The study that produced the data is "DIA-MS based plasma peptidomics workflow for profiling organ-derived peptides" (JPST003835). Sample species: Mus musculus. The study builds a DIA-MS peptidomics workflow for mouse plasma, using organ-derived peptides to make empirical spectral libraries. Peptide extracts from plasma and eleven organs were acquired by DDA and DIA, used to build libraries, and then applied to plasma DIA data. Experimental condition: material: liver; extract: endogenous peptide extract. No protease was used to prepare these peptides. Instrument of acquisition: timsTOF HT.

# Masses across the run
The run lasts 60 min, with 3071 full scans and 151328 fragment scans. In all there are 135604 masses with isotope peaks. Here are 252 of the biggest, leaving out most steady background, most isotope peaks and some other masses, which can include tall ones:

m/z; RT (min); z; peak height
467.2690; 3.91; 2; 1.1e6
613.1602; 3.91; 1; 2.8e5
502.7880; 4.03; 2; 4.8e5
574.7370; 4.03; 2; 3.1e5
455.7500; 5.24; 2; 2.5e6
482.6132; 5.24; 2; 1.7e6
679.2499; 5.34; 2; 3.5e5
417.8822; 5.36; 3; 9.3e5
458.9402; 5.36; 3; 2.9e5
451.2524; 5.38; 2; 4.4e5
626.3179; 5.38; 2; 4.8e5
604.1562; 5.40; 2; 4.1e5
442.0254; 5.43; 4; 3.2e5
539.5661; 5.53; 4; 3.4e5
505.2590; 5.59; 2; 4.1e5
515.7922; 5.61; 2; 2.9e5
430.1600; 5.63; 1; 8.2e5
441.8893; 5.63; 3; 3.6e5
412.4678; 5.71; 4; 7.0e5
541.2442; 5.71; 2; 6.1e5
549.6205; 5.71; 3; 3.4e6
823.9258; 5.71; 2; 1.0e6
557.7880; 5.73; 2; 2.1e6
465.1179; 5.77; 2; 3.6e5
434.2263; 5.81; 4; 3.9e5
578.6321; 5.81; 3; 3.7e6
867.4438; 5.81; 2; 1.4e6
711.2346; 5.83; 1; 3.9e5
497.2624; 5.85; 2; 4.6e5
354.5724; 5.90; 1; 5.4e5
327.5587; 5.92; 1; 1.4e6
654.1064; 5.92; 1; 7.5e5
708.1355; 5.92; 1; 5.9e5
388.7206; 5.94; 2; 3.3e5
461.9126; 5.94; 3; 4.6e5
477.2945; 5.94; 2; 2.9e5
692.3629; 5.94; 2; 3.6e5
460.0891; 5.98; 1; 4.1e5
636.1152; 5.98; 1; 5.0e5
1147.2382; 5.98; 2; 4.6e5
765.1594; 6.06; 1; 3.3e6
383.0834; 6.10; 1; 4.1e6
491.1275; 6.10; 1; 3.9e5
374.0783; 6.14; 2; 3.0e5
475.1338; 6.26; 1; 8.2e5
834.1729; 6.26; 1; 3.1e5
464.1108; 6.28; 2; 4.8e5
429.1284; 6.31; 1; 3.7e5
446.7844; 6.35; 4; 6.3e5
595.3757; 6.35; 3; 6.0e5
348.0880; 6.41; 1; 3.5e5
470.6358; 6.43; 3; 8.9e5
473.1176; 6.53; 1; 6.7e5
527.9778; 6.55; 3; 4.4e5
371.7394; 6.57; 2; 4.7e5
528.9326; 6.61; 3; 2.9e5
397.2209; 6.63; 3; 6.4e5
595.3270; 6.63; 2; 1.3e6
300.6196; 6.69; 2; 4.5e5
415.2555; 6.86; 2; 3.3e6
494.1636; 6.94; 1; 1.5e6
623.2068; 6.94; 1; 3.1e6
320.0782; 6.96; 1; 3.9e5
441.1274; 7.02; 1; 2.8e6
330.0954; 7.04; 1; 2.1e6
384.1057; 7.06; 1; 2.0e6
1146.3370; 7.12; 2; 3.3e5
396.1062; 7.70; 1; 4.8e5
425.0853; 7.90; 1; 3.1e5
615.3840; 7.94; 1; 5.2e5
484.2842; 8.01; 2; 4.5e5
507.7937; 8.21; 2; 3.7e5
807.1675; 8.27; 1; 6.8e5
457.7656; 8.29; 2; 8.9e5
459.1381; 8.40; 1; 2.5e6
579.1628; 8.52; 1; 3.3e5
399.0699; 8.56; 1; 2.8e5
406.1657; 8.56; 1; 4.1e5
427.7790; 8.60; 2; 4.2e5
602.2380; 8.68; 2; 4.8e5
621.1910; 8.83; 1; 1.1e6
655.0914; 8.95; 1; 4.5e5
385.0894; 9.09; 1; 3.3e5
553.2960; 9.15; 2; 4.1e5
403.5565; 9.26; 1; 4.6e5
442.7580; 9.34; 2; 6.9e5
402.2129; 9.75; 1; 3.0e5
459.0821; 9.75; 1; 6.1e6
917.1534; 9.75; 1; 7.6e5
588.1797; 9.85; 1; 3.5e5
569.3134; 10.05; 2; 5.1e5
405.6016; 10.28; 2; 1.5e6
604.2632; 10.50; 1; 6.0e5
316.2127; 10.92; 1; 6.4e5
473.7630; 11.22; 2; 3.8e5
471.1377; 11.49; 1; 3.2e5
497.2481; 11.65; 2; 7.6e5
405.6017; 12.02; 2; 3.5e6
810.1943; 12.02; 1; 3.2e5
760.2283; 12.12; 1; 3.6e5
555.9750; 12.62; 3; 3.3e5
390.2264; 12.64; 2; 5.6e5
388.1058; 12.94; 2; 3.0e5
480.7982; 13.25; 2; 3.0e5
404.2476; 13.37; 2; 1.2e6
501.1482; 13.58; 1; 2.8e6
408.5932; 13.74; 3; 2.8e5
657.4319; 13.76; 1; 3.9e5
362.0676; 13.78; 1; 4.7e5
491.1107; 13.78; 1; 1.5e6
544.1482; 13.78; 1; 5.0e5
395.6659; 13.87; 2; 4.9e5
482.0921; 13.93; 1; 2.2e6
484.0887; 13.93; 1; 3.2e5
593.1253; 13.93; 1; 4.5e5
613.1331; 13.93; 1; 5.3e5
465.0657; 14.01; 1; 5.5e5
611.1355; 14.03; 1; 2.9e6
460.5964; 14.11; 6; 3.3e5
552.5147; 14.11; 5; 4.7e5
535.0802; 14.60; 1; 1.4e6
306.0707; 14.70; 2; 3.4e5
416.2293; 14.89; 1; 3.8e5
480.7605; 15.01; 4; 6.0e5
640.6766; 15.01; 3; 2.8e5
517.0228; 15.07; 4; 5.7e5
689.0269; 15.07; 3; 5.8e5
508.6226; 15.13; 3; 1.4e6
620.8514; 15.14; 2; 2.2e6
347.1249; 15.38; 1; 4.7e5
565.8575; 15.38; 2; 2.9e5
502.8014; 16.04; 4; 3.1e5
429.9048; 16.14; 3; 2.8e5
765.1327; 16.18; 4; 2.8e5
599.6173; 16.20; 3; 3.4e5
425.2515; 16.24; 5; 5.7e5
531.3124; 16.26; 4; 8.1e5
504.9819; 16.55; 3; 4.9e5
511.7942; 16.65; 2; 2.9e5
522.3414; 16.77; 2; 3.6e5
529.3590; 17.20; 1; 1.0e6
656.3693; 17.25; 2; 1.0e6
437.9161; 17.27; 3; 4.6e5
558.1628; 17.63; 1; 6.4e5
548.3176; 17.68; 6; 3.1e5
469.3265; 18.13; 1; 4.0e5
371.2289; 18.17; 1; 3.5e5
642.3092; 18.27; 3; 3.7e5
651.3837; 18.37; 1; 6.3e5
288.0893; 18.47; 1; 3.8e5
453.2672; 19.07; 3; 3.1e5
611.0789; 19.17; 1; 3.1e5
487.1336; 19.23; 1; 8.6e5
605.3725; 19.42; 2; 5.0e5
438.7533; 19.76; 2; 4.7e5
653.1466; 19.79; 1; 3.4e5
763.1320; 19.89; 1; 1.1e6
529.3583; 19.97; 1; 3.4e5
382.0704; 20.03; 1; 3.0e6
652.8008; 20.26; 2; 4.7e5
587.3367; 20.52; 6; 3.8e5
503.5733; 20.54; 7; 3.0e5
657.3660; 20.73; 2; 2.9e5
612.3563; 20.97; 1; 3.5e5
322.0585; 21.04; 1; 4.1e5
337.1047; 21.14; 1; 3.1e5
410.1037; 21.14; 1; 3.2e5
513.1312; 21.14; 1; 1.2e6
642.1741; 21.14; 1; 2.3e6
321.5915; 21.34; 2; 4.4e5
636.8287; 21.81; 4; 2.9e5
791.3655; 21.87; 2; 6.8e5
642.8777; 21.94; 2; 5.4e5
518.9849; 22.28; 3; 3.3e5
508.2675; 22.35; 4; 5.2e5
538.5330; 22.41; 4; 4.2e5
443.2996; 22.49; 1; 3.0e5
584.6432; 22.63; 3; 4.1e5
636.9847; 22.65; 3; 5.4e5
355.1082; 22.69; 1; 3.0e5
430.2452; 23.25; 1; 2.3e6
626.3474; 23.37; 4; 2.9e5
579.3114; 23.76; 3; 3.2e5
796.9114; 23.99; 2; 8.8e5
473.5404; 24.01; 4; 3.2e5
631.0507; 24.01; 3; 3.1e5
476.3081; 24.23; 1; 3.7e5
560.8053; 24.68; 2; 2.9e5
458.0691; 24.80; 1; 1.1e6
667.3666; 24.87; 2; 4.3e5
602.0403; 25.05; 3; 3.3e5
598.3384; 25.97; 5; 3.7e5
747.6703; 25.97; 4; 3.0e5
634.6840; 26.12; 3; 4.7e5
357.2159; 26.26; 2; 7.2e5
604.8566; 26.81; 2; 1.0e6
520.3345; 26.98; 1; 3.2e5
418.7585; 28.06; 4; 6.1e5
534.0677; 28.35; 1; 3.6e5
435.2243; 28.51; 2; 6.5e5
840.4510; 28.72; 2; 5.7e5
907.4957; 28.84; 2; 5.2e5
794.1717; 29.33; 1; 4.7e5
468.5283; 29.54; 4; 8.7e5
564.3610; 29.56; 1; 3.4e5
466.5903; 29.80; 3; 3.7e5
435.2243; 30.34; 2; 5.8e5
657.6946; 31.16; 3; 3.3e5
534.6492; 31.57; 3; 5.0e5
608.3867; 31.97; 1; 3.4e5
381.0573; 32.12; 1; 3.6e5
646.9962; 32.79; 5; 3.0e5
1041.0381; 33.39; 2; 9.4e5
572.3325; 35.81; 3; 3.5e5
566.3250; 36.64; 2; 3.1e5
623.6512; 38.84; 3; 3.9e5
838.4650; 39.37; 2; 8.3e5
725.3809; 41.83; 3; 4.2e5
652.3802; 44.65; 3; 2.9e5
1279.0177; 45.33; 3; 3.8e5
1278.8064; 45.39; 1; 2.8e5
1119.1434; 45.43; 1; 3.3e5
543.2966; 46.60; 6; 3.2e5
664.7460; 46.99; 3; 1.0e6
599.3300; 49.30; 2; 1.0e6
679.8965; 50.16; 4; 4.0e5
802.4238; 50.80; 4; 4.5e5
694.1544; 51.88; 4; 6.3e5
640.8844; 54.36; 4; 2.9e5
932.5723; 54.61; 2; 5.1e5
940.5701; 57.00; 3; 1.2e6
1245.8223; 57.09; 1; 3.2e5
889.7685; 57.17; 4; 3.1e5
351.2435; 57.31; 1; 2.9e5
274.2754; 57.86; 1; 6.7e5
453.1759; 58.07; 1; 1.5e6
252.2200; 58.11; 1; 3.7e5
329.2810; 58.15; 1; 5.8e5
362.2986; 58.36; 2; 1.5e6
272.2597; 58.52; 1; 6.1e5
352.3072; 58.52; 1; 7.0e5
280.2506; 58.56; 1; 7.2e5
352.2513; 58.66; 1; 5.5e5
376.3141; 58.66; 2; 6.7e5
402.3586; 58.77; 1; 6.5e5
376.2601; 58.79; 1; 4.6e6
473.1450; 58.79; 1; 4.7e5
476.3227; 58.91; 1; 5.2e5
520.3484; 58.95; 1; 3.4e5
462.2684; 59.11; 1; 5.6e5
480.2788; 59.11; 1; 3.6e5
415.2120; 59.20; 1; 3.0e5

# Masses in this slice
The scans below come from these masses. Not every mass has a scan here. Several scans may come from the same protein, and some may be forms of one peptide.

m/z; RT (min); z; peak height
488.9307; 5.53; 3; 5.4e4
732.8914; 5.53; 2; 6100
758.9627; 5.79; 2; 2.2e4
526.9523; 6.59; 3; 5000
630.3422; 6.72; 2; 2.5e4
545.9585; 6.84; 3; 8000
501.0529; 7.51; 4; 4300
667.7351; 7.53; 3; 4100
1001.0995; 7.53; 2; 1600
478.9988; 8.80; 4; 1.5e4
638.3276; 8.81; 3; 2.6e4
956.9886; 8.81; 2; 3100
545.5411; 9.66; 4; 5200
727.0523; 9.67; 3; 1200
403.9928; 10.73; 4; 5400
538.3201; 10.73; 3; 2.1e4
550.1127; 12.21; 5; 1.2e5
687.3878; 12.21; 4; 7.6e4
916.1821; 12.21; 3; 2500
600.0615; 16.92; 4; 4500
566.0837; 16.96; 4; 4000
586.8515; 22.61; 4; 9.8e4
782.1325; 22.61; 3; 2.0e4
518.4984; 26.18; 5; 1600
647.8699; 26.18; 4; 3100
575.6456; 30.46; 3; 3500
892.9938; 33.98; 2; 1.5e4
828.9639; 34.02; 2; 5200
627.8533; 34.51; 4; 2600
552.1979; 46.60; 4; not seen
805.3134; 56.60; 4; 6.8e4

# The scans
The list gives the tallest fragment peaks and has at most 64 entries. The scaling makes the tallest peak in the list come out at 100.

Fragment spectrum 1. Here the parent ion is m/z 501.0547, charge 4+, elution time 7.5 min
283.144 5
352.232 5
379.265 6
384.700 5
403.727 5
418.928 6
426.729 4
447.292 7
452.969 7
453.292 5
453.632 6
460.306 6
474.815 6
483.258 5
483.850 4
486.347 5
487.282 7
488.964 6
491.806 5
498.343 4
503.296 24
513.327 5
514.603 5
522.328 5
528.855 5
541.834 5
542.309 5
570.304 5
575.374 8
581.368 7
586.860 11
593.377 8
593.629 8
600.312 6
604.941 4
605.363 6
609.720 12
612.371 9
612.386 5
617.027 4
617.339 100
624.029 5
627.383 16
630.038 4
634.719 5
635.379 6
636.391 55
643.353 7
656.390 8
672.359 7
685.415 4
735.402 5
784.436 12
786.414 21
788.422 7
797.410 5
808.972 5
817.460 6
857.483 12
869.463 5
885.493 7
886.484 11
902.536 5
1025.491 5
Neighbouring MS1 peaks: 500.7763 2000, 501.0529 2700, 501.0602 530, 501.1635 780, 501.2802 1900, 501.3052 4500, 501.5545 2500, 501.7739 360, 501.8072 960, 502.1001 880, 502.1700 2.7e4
Peaks accounted for: 503.296 y4; 617.339 y5 +N; 817.460 y7 +SI; 634.719 y17+++; 498.343 b5; 636.391 b12++; 600.312 y5-NH3; 352.232 b4-H2O; 627.383 b12-H2O++
Match: VAAKKTKKSLESINSRLQ (very likely, 90%)

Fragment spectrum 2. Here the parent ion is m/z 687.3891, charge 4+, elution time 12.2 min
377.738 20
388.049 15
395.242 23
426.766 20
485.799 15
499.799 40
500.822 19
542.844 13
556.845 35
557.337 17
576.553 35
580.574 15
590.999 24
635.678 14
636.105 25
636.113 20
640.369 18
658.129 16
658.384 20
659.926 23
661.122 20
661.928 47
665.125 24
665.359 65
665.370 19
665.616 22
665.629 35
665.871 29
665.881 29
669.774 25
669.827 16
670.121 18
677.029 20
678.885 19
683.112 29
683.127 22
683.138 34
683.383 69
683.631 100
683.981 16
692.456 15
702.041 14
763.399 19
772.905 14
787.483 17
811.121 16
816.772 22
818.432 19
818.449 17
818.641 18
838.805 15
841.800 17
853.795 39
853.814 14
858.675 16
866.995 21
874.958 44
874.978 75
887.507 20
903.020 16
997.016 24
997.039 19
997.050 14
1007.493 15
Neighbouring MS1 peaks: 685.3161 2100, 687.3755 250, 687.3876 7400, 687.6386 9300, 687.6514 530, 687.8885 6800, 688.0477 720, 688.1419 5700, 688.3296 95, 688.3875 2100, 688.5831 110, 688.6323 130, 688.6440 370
Peaks accounted for: 787.483 y7; 818.432 y15++; 874.978 y16++ +L; 997.039 y18++ +PF; 377.738 b6++; 499.799 b8++ +PF; 683.127 parent-NH3++++; 683.383 parent-NH3++++ iso1; 683.631 parent-NH3++++ iso2
Match: KVRKNQPFLGYRGSQAESNRKLVA (toss-up, 60%)

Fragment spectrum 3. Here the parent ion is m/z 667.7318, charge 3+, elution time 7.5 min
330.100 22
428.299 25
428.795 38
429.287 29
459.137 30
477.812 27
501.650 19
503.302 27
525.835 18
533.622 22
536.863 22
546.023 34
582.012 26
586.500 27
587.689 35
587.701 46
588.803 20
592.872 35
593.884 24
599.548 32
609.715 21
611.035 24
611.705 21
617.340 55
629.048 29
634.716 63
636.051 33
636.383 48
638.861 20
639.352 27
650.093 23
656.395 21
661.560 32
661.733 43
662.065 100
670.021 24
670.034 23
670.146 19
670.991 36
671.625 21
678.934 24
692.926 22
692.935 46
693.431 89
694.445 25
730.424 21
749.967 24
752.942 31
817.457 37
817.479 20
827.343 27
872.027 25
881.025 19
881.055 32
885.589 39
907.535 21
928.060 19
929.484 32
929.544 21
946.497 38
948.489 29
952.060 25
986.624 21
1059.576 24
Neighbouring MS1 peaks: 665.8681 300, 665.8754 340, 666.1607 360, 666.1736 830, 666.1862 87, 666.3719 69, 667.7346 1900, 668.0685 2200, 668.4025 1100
Same neutral mass as scan 1, in a different charge state and at about the same time. Shared peaks include that scan's b12++, y4, y5 and y7.
Peaks accounted for: 503.302 y4; 617.340 y5 +N; 730.424 y6 +I; 817.457 y7 +S; 946.497 y8 +E; 1059.576 y9 +L; 611.035 y16+++; 428.299 b8++; 592.872 b11++ +SLE; 636.383 b12++ +S; 692.926 b13++ +I; 928.060 b17++; 929.484 y8-NH3; 872.027 y15-NH3++; 907.535 y16-NH3++; 661.733 parent-H2O+++; 662.065 parent-NH3+++
Match: VAAKKTKKSLESINSRLQ (very likely, 90%)

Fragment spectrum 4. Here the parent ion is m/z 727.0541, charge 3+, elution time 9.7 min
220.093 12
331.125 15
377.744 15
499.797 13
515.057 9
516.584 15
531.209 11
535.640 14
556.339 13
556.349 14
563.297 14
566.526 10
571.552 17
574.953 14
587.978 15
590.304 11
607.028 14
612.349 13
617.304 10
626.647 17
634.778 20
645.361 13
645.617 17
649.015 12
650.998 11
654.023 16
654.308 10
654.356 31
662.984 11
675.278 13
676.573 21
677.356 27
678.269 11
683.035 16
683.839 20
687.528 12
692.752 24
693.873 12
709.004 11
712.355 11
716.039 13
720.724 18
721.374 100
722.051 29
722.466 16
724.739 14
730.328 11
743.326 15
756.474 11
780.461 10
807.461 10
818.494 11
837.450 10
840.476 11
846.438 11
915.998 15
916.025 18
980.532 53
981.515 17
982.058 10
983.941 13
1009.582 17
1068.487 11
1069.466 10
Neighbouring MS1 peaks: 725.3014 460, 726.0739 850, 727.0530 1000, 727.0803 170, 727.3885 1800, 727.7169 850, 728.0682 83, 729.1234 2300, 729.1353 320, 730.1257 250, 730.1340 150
Peaks accounted for: 220.093 y2 +SN; 1068.487 y10; 377.744 b6++; 499.797 b8++ +PF; 556.339 b9++ +L; 915.998 b16++; 980.532 b17++ +E; 331.125 y3-H2O; 531.209 y5-NH3; 807.461 b14-H2O++; 721.374 parent-NH3+++
Match: KVRKNQPFLGYRGSQAESN (very likely, 90%)

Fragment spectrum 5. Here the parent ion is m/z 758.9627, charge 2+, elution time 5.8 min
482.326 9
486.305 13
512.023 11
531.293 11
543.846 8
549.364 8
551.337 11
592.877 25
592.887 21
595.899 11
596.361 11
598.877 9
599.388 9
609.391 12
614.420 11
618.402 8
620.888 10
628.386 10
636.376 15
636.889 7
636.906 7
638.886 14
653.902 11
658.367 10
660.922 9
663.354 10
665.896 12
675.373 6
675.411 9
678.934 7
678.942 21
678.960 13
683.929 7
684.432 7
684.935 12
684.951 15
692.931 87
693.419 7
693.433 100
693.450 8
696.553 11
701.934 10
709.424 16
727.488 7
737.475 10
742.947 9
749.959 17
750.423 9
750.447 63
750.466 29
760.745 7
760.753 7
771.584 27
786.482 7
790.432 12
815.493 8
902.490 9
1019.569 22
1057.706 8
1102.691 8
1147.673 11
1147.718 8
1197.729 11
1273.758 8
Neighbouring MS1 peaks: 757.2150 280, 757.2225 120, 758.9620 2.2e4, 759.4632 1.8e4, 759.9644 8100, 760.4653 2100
Peaks accounted for: 790.432 y7; 1019.569 y9 +TK; 1147.673 y10 +K; 709.424 y13++ +AAK; 599.388 b6; 727.488 b7 +K; 592.877 b11++; 692.931 b13++ +SI; 683.929 b13-H2O++; 749.959 parent-H2O++; 750.447 parent-NH3++; 684.432 b13-H2O++ iso1; 684.935 b13-H2O++ iso2; 693.433 b13++ iso1; 750.466 parent-H2O++ iso1
Match: VAAKKTKKSLESIN (near certain, 99%)

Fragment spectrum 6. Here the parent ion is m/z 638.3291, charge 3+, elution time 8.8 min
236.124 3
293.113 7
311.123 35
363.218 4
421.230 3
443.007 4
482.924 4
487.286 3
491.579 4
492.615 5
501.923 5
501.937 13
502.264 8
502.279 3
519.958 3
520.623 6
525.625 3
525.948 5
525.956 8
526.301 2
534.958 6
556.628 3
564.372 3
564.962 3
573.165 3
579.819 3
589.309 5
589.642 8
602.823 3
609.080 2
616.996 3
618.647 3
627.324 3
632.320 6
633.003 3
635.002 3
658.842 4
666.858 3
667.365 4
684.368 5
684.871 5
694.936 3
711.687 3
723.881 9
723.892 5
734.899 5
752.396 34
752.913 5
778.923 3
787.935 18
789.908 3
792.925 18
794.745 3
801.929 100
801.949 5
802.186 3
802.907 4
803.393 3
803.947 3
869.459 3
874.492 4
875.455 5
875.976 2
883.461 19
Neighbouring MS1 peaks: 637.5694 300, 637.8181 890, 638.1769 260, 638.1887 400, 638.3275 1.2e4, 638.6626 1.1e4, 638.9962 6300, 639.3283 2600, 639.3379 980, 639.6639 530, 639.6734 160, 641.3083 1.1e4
Peaks accounted for: 311.123 y2 +YE; 363.218 b3 +HPK; 602.823 b11++; 666.858 b13++ +GA; 723.881 b14++ +N; 752.396 b15++ +G; 801.929 b16++ +V; 883.461 b17++ +Y; 293.113 y2-H2O; 792.925 b16-H2O++; 632.320 parent-H2O+++
Match: HPKTKAFVTHGGANGVYE (very likely, 90%)

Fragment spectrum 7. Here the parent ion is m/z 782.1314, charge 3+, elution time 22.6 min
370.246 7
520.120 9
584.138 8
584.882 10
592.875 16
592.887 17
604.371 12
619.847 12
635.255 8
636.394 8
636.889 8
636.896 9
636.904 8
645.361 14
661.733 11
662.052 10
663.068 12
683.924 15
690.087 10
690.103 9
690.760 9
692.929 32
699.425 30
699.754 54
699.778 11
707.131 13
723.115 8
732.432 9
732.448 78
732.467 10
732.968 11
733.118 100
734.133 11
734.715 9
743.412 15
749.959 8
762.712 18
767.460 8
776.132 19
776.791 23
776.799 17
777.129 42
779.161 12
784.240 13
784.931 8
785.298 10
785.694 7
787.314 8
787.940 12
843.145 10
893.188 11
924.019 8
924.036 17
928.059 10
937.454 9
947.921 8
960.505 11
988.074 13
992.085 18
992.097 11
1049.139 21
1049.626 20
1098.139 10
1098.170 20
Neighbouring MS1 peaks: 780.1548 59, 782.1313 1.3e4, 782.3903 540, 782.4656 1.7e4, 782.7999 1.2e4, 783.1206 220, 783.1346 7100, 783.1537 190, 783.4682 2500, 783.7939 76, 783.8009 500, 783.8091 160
Compared with scan 3, the neutral mass is about 343.20 Da heavier. Shared peaks include that scan's b11++, b12++, b13++ and b17++.
Peaks accounted for: 924.019 y16++; 988.074 y17++ +K; 370.246 b4; 592.875 b11++; 636.394 b12++ +S; 692.929 b13++ +I; 749.959 b14++ +N; 928.059 b17++ +SRL; 992.085 b18++ +Q; 1098.170 b20++ +LV; 683.924 b13-H2O++; 776.132 parent-H2O+++; 636.896 b12++ iso1
Match: VAAKKTKKSLESINSRLQLVM (very likely, 90%)

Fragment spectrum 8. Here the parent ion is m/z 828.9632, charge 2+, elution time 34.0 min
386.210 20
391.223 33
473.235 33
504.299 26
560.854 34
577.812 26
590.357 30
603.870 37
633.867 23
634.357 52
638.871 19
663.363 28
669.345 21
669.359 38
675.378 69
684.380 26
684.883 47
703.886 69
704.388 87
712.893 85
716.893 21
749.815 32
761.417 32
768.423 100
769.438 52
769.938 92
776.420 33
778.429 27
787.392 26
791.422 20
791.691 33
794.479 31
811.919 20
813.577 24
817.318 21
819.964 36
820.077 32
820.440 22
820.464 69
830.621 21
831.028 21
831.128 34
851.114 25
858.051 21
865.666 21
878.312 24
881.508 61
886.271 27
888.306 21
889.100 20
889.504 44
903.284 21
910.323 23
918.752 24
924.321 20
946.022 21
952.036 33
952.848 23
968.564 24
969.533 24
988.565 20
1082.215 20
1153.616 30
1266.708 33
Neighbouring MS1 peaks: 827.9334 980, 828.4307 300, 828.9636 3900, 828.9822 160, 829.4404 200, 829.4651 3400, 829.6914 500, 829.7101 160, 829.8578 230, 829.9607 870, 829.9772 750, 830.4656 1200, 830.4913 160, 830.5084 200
Peaks accounted for: 391.223 y4; 504.299 y5 +I; 776.420 y8 +SGQ; 889.504 y9 +L; 988.565 y10 +V; 473.235 b5; 669.359 b7 +PV; 768.423 b8 +V; 881.508 b9 +L; 1153.616 b12 +SGQ; 1266.708 b13 +I; 633.867 b13++; 684.380 b14++ +T; 712.893 b15++ +G; 769.438 b16++ +L; 675.378 b14-H2O++; 703.886 b15-H2O++; 704.388 b15-NH3++; 819.964 parent-H2O++; 820.440 parent-NH3++; 769.938 b16++ iso1; 820.464 parent-H2O++ iso1
Match: KASGEPVVLSGQITGLT (near certain, 99%)

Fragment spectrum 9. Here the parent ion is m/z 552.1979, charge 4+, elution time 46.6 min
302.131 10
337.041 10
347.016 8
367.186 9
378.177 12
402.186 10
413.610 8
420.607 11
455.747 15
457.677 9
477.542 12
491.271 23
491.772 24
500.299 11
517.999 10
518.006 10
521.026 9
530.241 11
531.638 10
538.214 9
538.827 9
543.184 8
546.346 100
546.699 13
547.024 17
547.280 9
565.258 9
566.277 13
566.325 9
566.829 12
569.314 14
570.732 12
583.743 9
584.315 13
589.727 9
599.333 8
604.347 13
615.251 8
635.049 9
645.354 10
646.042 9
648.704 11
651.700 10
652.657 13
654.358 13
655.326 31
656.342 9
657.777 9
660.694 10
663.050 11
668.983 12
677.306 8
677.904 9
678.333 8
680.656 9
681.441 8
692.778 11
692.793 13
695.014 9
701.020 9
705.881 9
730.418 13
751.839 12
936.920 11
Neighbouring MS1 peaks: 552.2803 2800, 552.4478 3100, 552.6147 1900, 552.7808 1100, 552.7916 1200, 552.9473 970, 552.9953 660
Peaks accounted for: -
Match: no peptide assigned

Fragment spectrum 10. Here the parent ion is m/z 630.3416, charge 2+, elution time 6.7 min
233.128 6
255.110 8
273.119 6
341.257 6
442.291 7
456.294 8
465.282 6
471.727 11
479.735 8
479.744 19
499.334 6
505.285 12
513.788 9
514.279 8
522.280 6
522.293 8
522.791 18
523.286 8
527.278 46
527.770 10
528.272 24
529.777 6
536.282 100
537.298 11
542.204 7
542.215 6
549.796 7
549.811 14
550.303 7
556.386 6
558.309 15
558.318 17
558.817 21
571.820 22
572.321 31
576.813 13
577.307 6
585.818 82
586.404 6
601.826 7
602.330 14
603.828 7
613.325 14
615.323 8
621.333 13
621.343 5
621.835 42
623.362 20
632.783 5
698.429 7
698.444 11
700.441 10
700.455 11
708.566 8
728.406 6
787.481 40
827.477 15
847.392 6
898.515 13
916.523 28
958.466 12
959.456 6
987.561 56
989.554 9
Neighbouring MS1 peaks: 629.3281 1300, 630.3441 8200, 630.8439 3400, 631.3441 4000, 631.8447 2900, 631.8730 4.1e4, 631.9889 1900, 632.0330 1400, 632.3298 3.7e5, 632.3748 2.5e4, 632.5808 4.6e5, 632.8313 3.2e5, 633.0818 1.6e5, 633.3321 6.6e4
Peaks accounted for: 586.404 y5; 700.441 y6 +N; 787.481 y7 +S; 916.523 y8 +E; 987.561 y9 +A; 558.309 y10++ +Q; 601.826 y11++ +S; 273.119 b3 +GSQ; 958.466 b9; 479.735 b9++; 536.282 b10++ +L; 585.818 b11++ +V; 898.515 y8-H2O; 549.796 y10-NH3++; 255.110 b3-H2O; 542.215 b6-H2O; 527.278 b10-H2O++; 527.770 b10-NH3++; 576.813 b11-H2O++; 577.307 b11-NH3++; 621.333 parent-H2O++; 621.835 parent-NH3++; 341.257 int(KLV); 550.303 y10-NH3++ iso1
Match: GSQAESNRKLVA (near certain, 99%)

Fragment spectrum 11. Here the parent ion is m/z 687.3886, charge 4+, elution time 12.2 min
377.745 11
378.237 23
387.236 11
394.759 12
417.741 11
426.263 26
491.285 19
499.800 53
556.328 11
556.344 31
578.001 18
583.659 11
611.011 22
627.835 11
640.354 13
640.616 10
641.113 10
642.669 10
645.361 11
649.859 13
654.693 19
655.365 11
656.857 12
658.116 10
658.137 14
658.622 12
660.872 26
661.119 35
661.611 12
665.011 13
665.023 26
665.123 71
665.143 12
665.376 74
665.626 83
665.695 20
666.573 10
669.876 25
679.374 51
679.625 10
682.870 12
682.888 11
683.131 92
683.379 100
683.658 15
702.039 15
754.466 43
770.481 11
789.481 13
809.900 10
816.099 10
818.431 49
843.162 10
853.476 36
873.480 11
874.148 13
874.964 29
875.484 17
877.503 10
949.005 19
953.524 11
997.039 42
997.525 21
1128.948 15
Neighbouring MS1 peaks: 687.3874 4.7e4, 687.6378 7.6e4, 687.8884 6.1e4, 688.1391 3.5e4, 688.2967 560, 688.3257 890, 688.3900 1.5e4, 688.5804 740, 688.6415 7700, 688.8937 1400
Relative to scan 4, this peptide measures about 567.38 Da heavier. Shared peaks include that scan's b6++, b8++ and b9++.
Peaks accounted for: 818.431 y15++; 874.964 y16++ +L; 583.659 y16+++; 997.039 y18++ +PF; 665.023 y18+++; 873.480 y23+++; 655.365 y23++++; 754.466 b6; 377.745 b6++; 426.263 b7++ +P; 499.800 b8++ +F; 556.344 b9++ +L; 611.011 b16+++; 853.476 b22+++; 491.285 b8-NH3++; 682.888 parent-H2O++++; 683.131 parent-NH3++++; 683.379 parent-NH3++++ iso1
Match: KVRKNQPFLGYRGSQAESNRKLVA (very likely, 90%)

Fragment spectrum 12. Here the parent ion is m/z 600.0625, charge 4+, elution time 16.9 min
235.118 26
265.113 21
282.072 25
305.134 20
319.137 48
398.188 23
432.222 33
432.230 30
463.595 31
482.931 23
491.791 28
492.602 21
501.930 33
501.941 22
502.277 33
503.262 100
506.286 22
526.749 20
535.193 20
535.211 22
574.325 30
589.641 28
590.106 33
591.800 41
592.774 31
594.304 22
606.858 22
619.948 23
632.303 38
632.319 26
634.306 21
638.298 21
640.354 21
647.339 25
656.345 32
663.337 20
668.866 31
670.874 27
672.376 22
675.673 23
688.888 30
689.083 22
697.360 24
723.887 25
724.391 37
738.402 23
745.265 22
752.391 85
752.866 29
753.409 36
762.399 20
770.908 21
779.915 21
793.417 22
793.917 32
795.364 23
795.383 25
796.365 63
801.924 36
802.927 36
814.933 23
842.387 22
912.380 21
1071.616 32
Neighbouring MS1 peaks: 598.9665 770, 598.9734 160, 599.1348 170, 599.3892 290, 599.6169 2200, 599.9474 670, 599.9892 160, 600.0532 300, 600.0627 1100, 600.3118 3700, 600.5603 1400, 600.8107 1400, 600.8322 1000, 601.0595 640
Compared with scan 6, this peptide measures about 484.26 Da heavier. Shared peaks include scan 6's b14++, b15++ and b16++. Moved by the same mass: that scan's y2 to 795.364 (y6 here).
Peaks accounted for: 319.137 y2 +YH; 432.222 y3 +I; 503.262 y4 +A; 632.303 y5 +E; 795.364 y6 +Y; 398.188 y6++; 235.118 b2 +HP; 574.325 b10++; 723.887 b14++; 482.931 b14+++; 752.391 b15++ +G; 501.930 b15+++; 801.924 b16++ +V; 632.319 b18+++ +YE; 793.417 b16-NH3++; 724.391 b14++ iso1; 793.917 b16-NH3++ iso1
Match: HPKTKAFVTHGGANGVYEAIYH (very likely, 90%)

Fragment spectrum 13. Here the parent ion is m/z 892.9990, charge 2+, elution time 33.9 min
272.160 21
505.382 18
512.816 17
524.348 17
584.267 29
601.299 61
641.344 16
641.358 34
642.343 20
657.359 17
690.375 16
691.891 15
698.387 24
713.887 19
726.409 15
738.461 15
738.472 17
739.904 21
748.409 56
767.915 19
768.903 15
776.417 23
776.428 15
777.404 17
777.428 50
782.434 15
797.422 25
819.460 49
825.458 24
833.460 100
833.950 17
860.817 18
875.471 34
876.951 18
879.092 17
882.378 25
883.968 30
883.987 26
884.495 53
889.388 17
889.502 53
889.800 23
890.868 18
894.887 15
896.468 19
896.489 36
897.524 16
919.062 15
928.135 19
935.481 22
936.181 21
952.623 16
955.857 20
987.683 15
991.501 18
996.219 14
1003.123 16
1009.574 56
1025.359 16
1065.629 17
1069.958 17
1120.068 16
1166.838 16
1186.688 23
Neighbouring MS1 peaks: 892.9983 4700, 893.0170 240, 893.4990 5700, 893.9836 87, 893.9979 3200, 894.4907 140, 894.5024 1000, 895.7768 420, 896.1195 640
Against scan 8, this peptide measures about 128.07 Da heavier. Recurring here: that scan's y8 and y9. Shifted by that mass, divided by the ion's charge: that scan's b5 to 601.299 (b6 here), b7 to 797.422 (b8 here), b8 to 896.489 (b9 here), b9 to 1009.574 (b10 here), b14++ to 748.409 (b15++ here).
Peaks accounted for: 776.417 y8; 889.502 y9 +L; 601.299 b6; 797.422 b8 +PV; 896.489 b9 +V; 1009.574 b10 +L; 641.344 b13++ +SGQ; 748.409 b15++ +IT; 833.460 b17++ +GL; 272.160 y3-H2O; 584.267 b6-NH3; 739.904 b15-NH3++; 767.915 b16-H2O++; 883.987 parent-H2O++; 884.495 parent-NH3++
Match: QKASGEPVVLSGQITGLT (very likely, 90%)

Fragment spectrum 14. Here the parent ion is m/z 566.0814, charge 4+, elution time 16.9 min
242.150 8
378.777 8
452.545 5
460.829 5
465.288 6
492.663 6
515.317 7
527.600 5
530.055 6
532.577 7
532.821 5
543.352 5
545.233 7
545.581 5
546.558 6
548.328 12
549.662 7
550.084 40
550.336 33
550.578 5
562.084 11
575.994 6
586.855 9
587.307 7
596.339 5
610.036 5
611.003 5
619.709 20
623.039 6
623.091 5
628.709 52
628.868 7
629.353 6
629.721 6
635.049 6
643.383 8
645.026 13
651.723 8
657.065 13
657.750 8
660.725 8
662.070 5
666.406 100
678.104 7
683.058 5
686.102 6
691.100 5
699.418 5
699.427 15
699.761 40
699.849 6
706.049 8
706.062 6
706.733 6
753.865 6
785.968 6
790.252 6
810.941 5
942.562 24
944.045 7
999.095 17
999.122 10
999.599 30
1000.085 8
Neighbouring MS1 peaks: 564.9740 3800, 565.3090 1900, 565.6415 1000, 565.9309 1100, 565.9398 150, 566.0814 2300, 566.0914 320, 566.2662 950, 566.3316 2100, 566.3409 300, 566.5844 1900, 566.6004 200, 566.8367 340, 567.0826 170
Peaks accounted for: 586.855 b11++; 548.328 b15+++; 942.562 b17++ +LQ; 628.709 b17+++; 999.095 b18++ +L; 666.406 b18+++; 699.427 b19+++ +V; 242.150 b5-NH3++; 550.084 parent-CH4SO++++; 550.336 parent-CH4SO++++ iso1; 999.599 b18++ iso1
Match: AAKKTKKSLESINSRLQLVM(+15.99) (very likely, 90%)

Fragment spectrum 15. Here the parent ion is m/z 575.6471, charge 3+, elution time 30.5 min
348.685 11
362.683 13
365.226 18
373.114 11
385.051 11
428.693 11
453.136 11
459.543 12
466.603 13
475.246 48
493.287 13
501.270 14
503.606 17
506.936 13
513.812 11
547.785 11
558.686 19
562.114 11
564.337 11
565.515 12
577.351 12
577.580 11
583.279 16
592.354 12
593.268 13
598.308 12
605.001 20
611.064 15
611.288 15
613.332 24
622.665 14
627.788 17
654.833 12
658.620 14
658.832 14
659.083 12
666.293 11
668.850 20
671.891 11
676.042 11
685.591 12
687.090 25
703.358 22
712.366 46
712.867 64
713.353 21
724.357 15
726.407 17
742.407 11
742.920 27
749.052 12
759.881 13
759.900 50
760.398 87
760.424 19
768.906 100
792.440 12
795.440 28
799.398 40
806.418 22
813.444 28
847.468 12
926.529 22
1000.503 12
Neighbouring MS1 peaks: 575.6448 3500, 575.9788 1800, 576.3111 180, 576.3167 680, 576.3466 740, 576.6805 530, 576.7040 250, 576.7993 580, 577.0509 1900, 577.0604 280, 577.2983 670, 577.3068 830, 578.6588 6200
Peaks accounted for: 712.366 y7; 799.398 y8 +S; 806.418 y15++; 613.332 b5; 726.407 b6 +I; 813.444 b7 +S; 926.529 b8 +L; 668.850 b12++; 768.906 b14++ +SI; 547.785 y11-H2O++; 795.440 b7-H2O; 703.358 b13-H2O++; 759.900 b14-H2O++; 760.398 b14-NH3++
Match: IEDRVISLSGEHSIIG (near certain, 99%)

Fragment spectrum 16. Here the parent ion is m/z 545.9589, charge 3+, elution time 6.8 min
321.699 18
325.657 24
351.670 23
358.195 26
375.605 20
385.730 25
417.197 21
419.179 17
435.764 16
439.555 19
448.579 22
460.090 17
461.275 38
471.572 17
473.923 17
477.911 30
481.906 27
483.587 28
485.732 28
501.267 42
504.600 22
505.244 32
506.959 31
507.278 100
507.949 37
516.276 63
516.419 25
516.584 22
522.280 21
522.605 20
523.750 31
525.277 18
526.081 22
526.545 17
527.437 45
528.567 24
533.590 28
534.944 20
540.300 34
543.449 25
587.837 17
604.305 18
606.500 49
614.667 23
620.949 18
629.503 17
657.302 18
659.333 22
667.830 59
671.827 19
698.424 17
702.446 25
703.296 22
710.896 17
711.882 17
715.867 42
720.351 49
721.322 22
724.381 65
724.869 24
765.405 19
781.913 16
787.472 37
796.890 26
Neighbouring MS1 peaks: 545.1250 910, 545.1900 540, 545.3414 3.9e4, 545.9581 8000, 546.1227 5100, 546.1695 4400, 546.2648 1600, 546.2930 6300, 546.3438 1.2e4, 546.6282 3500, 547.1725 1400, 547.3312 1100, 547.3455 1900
Compared with scan 10, the neutral mass is about 376.19 Da heavier. Shared peaks include scan 10's y7. Shifted by that mass, divided by the ion's charge: scan 10's b9++ to 667.830 (b12++ here), b10++ to 724.381 (b13++ here).
Peaks accounted for: 787.472 y7; 720.351 b7; 667.830 b12++; 724.381 b13++ +L; 385.730 y7-NH3++; 351.670 b7-H2O++; 715.867 b13-NH3++; 765.405 b14-NH3++
Match: GYRGSQAESNRKLVA (very likely, 90%)

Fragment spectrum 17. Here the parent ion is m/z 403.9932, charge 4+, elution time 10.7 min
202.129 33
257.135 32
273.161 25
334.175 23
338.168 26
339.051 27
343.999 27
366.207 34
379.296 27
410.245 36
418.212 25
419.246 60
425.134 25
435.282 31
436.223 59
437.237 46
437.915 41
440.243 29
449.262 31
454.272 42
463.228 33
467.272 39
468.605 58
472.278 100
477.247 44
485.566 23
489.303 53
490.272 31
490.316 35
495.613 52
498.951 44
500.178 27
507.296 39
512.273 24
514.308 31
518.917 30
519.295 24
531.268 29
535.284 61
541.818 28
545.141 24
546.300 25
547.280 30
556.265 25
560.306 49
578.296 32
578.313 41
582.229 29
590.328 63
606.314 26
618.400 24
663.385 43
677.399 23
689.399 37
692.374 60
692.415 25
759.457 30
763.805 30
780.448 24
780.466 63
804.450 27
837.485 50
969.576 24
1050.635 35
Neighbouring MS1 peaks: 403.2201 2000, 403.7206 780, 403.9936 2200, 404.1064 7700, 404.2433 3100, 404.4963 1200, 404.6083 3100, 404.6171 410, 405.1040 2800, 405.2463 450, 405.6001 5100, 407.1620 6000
Peaks accounted for: 489.303 y4; 780.466 y6 +YK; 837.485 y7 +G; 419.246 y7++; 273.161 b3 +KSG; 663.385 b6 +KYV; 472.278 y4-NH3; 410.245 y7-H2O++; 467.272 y8-NH3++; 546.300 b5-H2O; 490.272 b9-NH3++; 334.175 int(LGY); 436.223 int(SGKY); 477.247 int(GYKQ)
Match: KSGKYVLGYKQTLK (very likely, 90%)

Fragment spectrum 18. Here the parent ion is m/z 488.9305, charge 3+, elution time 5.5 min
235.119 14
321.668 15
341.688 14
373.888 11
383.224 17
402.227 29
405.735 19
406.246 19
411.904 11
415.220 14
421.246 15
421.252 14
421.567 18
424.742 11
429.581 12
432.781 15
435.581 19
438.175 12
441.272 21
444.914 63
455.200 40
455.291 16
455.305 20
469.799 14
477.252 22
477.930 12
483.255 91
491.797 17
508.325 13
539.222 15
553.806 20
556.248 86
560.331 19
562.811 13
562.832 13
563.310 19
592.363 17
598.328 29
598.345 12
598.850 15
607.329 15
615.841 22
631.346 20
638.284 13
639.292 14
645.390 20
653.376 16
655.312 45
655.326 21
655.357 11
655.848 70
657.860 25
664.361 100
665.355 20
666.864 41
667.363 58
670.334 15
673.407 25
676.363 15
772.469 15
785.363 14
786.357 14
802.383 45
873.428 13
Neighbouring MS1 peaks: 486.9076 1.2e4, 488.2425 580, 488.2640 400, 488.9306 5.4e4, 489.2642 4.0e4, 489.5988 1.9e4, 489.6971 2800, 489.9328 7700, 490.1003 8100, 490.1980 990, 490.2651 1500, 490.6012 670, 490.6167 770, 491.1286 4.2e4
Peaks accounted for: 455.200 y5; 556.248 y6 +T; 655.312 y7 +V; 802.383 y8 +F; 873.428 y9 +A; 615.841 y12++ +KTK; 664.361 y13++ +P; 235.119 b2 +HP; 592.363 b5 +KTK; 405.735 b7++ +AF; 631.346 b12++; 666.864 b13++ +A; 438.175 y5-NH3; 539.222 y6-NH3; 638.284 y7-NH3; 785.363 y8-NH3; 607.329 y12-NH3++; 655.357 y13-H2O++; 655.848 y13-NH3++; 645.390 b6-H2O; 657.860 b13-H2O++; 483.255 parent-NH3+++; 673.407 int(PKTKAF); 667.363 b13++ iso1
Match: HPKTKAFVTHGGAN (near certain, 99%)

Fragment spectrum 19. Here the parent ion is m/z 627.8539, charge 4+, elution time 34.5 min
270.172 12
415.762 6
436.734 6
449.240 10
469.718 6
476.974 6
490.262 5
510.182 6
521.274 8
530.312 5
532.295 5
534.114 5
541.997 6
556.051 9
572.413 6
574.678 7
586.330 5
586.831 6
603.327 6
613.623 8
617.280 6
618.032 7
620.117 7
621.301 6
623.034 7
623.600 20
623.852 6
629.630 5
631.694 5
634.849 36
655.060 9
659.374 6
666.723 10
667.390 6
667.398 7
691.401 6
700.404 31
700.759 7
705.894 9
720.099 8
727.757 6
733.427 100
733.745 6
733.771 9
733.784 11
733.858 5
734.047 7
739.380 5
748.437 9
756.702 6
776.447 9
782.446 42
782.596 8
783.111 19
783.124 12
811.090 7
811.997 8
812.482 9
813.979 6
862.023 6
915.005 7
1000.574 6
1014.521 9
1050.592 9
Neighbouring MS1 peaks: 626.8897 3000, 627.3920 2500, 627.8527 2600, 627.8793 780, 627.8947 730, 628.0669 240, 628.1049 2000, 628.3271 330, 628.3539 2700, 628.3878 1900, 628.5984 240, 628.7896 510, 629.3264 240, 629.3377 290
Peaks accounted for: 415.762 y7++; 586.330 y10++ +PED; 634.849 y11++ +P; 691.401 y12++ +L; 811.997 y14++ +KI; 574.678 y15+++ +V; 666.723 y17+++ +FE; 700.404 y18+++ +T; 733.427 y19+++ +V; 782.446 y20+++ +F; 1014.521 b8; 623.600 parent-NH3++++; 586.831 y10++ iso1; 623.852 parent-NH3++++ iso1
Match: YFVTFEVKILPPEDRKAIQSK (near certain, 99%)

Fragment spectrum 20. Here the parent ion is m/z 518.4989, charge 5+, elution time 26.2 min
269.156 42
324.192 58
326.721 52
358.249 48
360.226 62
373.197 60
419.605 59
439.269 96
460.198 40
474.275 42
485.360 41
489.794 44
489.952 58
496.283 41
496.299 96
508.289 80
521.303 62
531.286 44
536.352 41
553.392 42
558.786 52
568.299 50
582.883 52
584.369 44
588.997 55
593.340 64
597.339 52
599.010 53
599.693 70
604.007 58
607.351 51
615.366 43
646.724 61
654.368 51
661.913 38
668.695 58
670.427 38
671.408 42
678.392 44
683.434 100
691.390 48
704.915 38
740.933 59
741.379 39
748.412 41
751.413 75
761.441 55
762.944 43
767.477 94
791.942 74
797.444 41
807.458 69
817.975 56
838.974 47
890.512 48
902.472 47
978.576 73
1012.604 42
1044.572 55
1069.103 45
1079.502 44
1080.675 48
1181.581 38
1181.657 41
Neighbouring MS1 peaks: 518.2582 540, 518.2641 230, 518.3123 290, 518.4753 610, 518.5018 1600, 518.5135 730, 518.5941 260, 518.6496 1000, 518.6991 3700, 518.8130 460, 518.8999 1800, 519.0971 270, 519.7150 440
Peaks accounted for: 269.156 y2 +LH; 496.283 y4 +NL; 593.340 y5 +P; 751.413 y7 +SA; 978.576 y9 +KV; 489.794 y9++; 531.286 b5; 558.786 b10++; 671.408 y13-H2O++; 741.379 b7-H2O; 797.444 b15-NH3++
Match: SVKDTDLSRNIPGKVKVSAPNLLH (very likely, 90%)

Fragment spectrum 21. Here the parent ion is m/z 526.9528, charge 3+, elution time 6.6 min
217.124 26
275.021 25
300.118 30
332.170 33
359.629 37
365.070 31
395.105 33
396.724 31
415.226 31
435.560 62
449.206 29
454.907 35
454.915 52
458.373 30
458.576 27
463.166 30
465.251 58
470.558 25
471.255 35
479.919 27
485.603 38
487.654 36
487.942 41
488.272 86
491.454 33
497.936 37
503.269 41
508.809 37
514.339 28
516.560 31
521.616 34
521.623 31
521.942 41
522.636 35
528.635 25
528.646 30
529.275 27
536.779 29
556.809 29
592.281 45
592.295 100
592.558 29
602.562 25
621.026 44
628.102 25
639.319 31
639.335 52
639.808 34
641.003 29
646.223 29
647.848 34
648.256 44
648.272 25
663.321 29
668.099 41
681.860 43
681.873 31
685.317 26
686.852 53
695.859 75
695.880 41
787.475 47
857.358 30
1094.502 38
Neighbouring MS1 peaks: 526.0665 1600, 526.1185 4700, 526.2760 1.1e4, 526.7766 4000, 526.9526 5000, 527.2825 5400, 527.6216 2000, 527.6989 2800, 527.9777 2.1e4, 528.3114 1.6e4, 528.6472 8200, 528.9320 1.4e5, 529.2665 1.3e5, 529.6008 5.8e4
Compared with scan 16, this peptide measures about 57.02 Da lighter. Shared peaks include scan 16's y7. Moved by the same mass, divided by the ion's charge: scan 16's b7 to 663.321 (b6 here), b12++ to 639.319 (b11++ here), b13++ to 695.859 (b12++ here).
Peaks accounted for: 787.475 y7; 592.281 b5; 663.321 b6 +A; 639.319 b11++; 695.859 b12++ +L; 686.852 b12-H2O++
Match: YRGSQAESNRKLVA (very likely, 90%)

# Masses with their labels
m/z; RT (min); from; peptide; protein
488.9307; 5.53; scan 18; HPKTKAFVTHGGAN; Ugt2b17
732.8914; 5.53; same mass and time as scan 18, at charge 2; HPKTKAFVTHGGAN; Ugt2b17
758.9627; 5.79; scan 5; VAAKKTKKSLESIN; Rpl30
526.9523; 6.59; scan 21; YRGSQAESNRKLVA; Slc27a5
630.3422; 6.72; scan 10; GSQAESNRKLVA; Slc27a5
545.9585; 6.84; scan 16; GYRGSQAESNRKLVA; Slc27a5
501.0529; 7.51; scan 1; VAAKKTKKSLESINSRLQ; Rpl30
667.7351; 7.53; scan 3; VAAKKTKKSLESINSRLQ; Rpl30
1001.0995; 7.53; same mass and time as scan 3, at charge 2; VAAKKTKKSLESINSRLQ; Rpl30
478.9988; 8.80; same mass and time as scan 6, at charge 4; HPKTKAFVTHGGANGVYE; Ugt2b17
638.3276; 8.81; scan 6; HPKTKAFVTHGGANGVYE; Ugt2b17
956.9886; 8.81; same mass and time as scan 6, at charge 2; HPKTKAFVTHGGANGVYE; Ugt2b17
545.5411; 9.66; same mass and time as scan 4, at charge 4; KVRKNQPFLGYRGSQAESN; Slc27a5
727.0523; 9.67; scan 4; KVRKNQPFLGYRGSQAESN; Slc27a5
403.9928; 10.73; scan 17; KSGKYVLGYKQTLK; Rpl30
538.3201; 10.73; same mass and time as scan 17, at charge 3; KSGKYVLGYKQTLK; Rpl30
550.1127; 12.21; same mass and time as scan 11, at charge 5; KVRKNQPFLGYRGSQAESNRKLVA; Slc27a5
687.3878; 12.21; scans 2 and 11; KVRKNQPFLGYRGSQAESNRKLVA; Slc27a5
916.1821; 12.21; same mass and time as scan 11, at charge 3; KVRKNQPFLGYRGSQAESNRKLVA; Slc27a5
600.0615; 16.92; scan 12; HPKTKAFVTHGGANGVYEAIYH; Ugt2b17
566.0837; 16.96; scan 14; AAKKTKKSLESINSRLQLVM(+15.99); Rpl30
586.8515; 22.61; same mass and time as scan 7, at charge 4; VAAKKTKKSLESINSRLQLVM; Rpl30
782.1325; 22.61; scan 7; VAAKKTKKSLESINSRLQLVM; Rpl30
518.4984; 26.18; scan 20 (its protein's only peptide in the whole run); SVKDTDLSRNIPGKVKVSAPNLLH; Nemf (rests on one peptide)
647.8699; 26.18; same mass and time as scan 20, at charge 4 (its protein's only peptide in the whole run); SVKDTDLSRNIPGKVKVSAPNLLH; Nemf (rests on one peptide)
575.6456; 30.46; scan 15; IEDRVISLSGEHSIIG; Sod1
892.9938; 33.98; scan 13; QKASGEPVVLSGQITGLT; Sod1
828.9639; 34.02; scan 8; KASGEPVVLSGQITGLT; Sod1
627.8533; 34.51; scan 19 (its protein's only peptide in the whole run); YFVTFEVKILPPEDRKAIQSK; Ndufaf4 (rests on one peptide)
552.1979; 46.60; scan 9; unknown; -
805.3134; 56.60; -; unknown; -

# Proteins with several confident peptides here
- Scans 1, 3, 5, 7, 14 and 17: 5 peptides of Large ribosomal subunit protein eL30 (Rpl30, P62889). These scans cover residues 2-36 of its 115 residues.
- Scans 4, 10, 11, 16 and 21: 5 peptides of Long-chain fatty acid transport protein 5 (Slc27a5, Q4LDG0). These scans cover residues 497-520 of its 689 residues. Scan 2 may belong here too.
- Scans 6, 12 and 18: 3 peptides of UDP-glucuronosyltransferase 2B17 (Ugt2b17, P17717). These scans cover residues 366-387 of its 530 residues.
- Scans 8, 13 and 15: 3 peptides of Superoxide dismutase [Cu-Zn] (Sod1, P08228). These scans cover residues 23-40 and 100-115 of its 154 residues.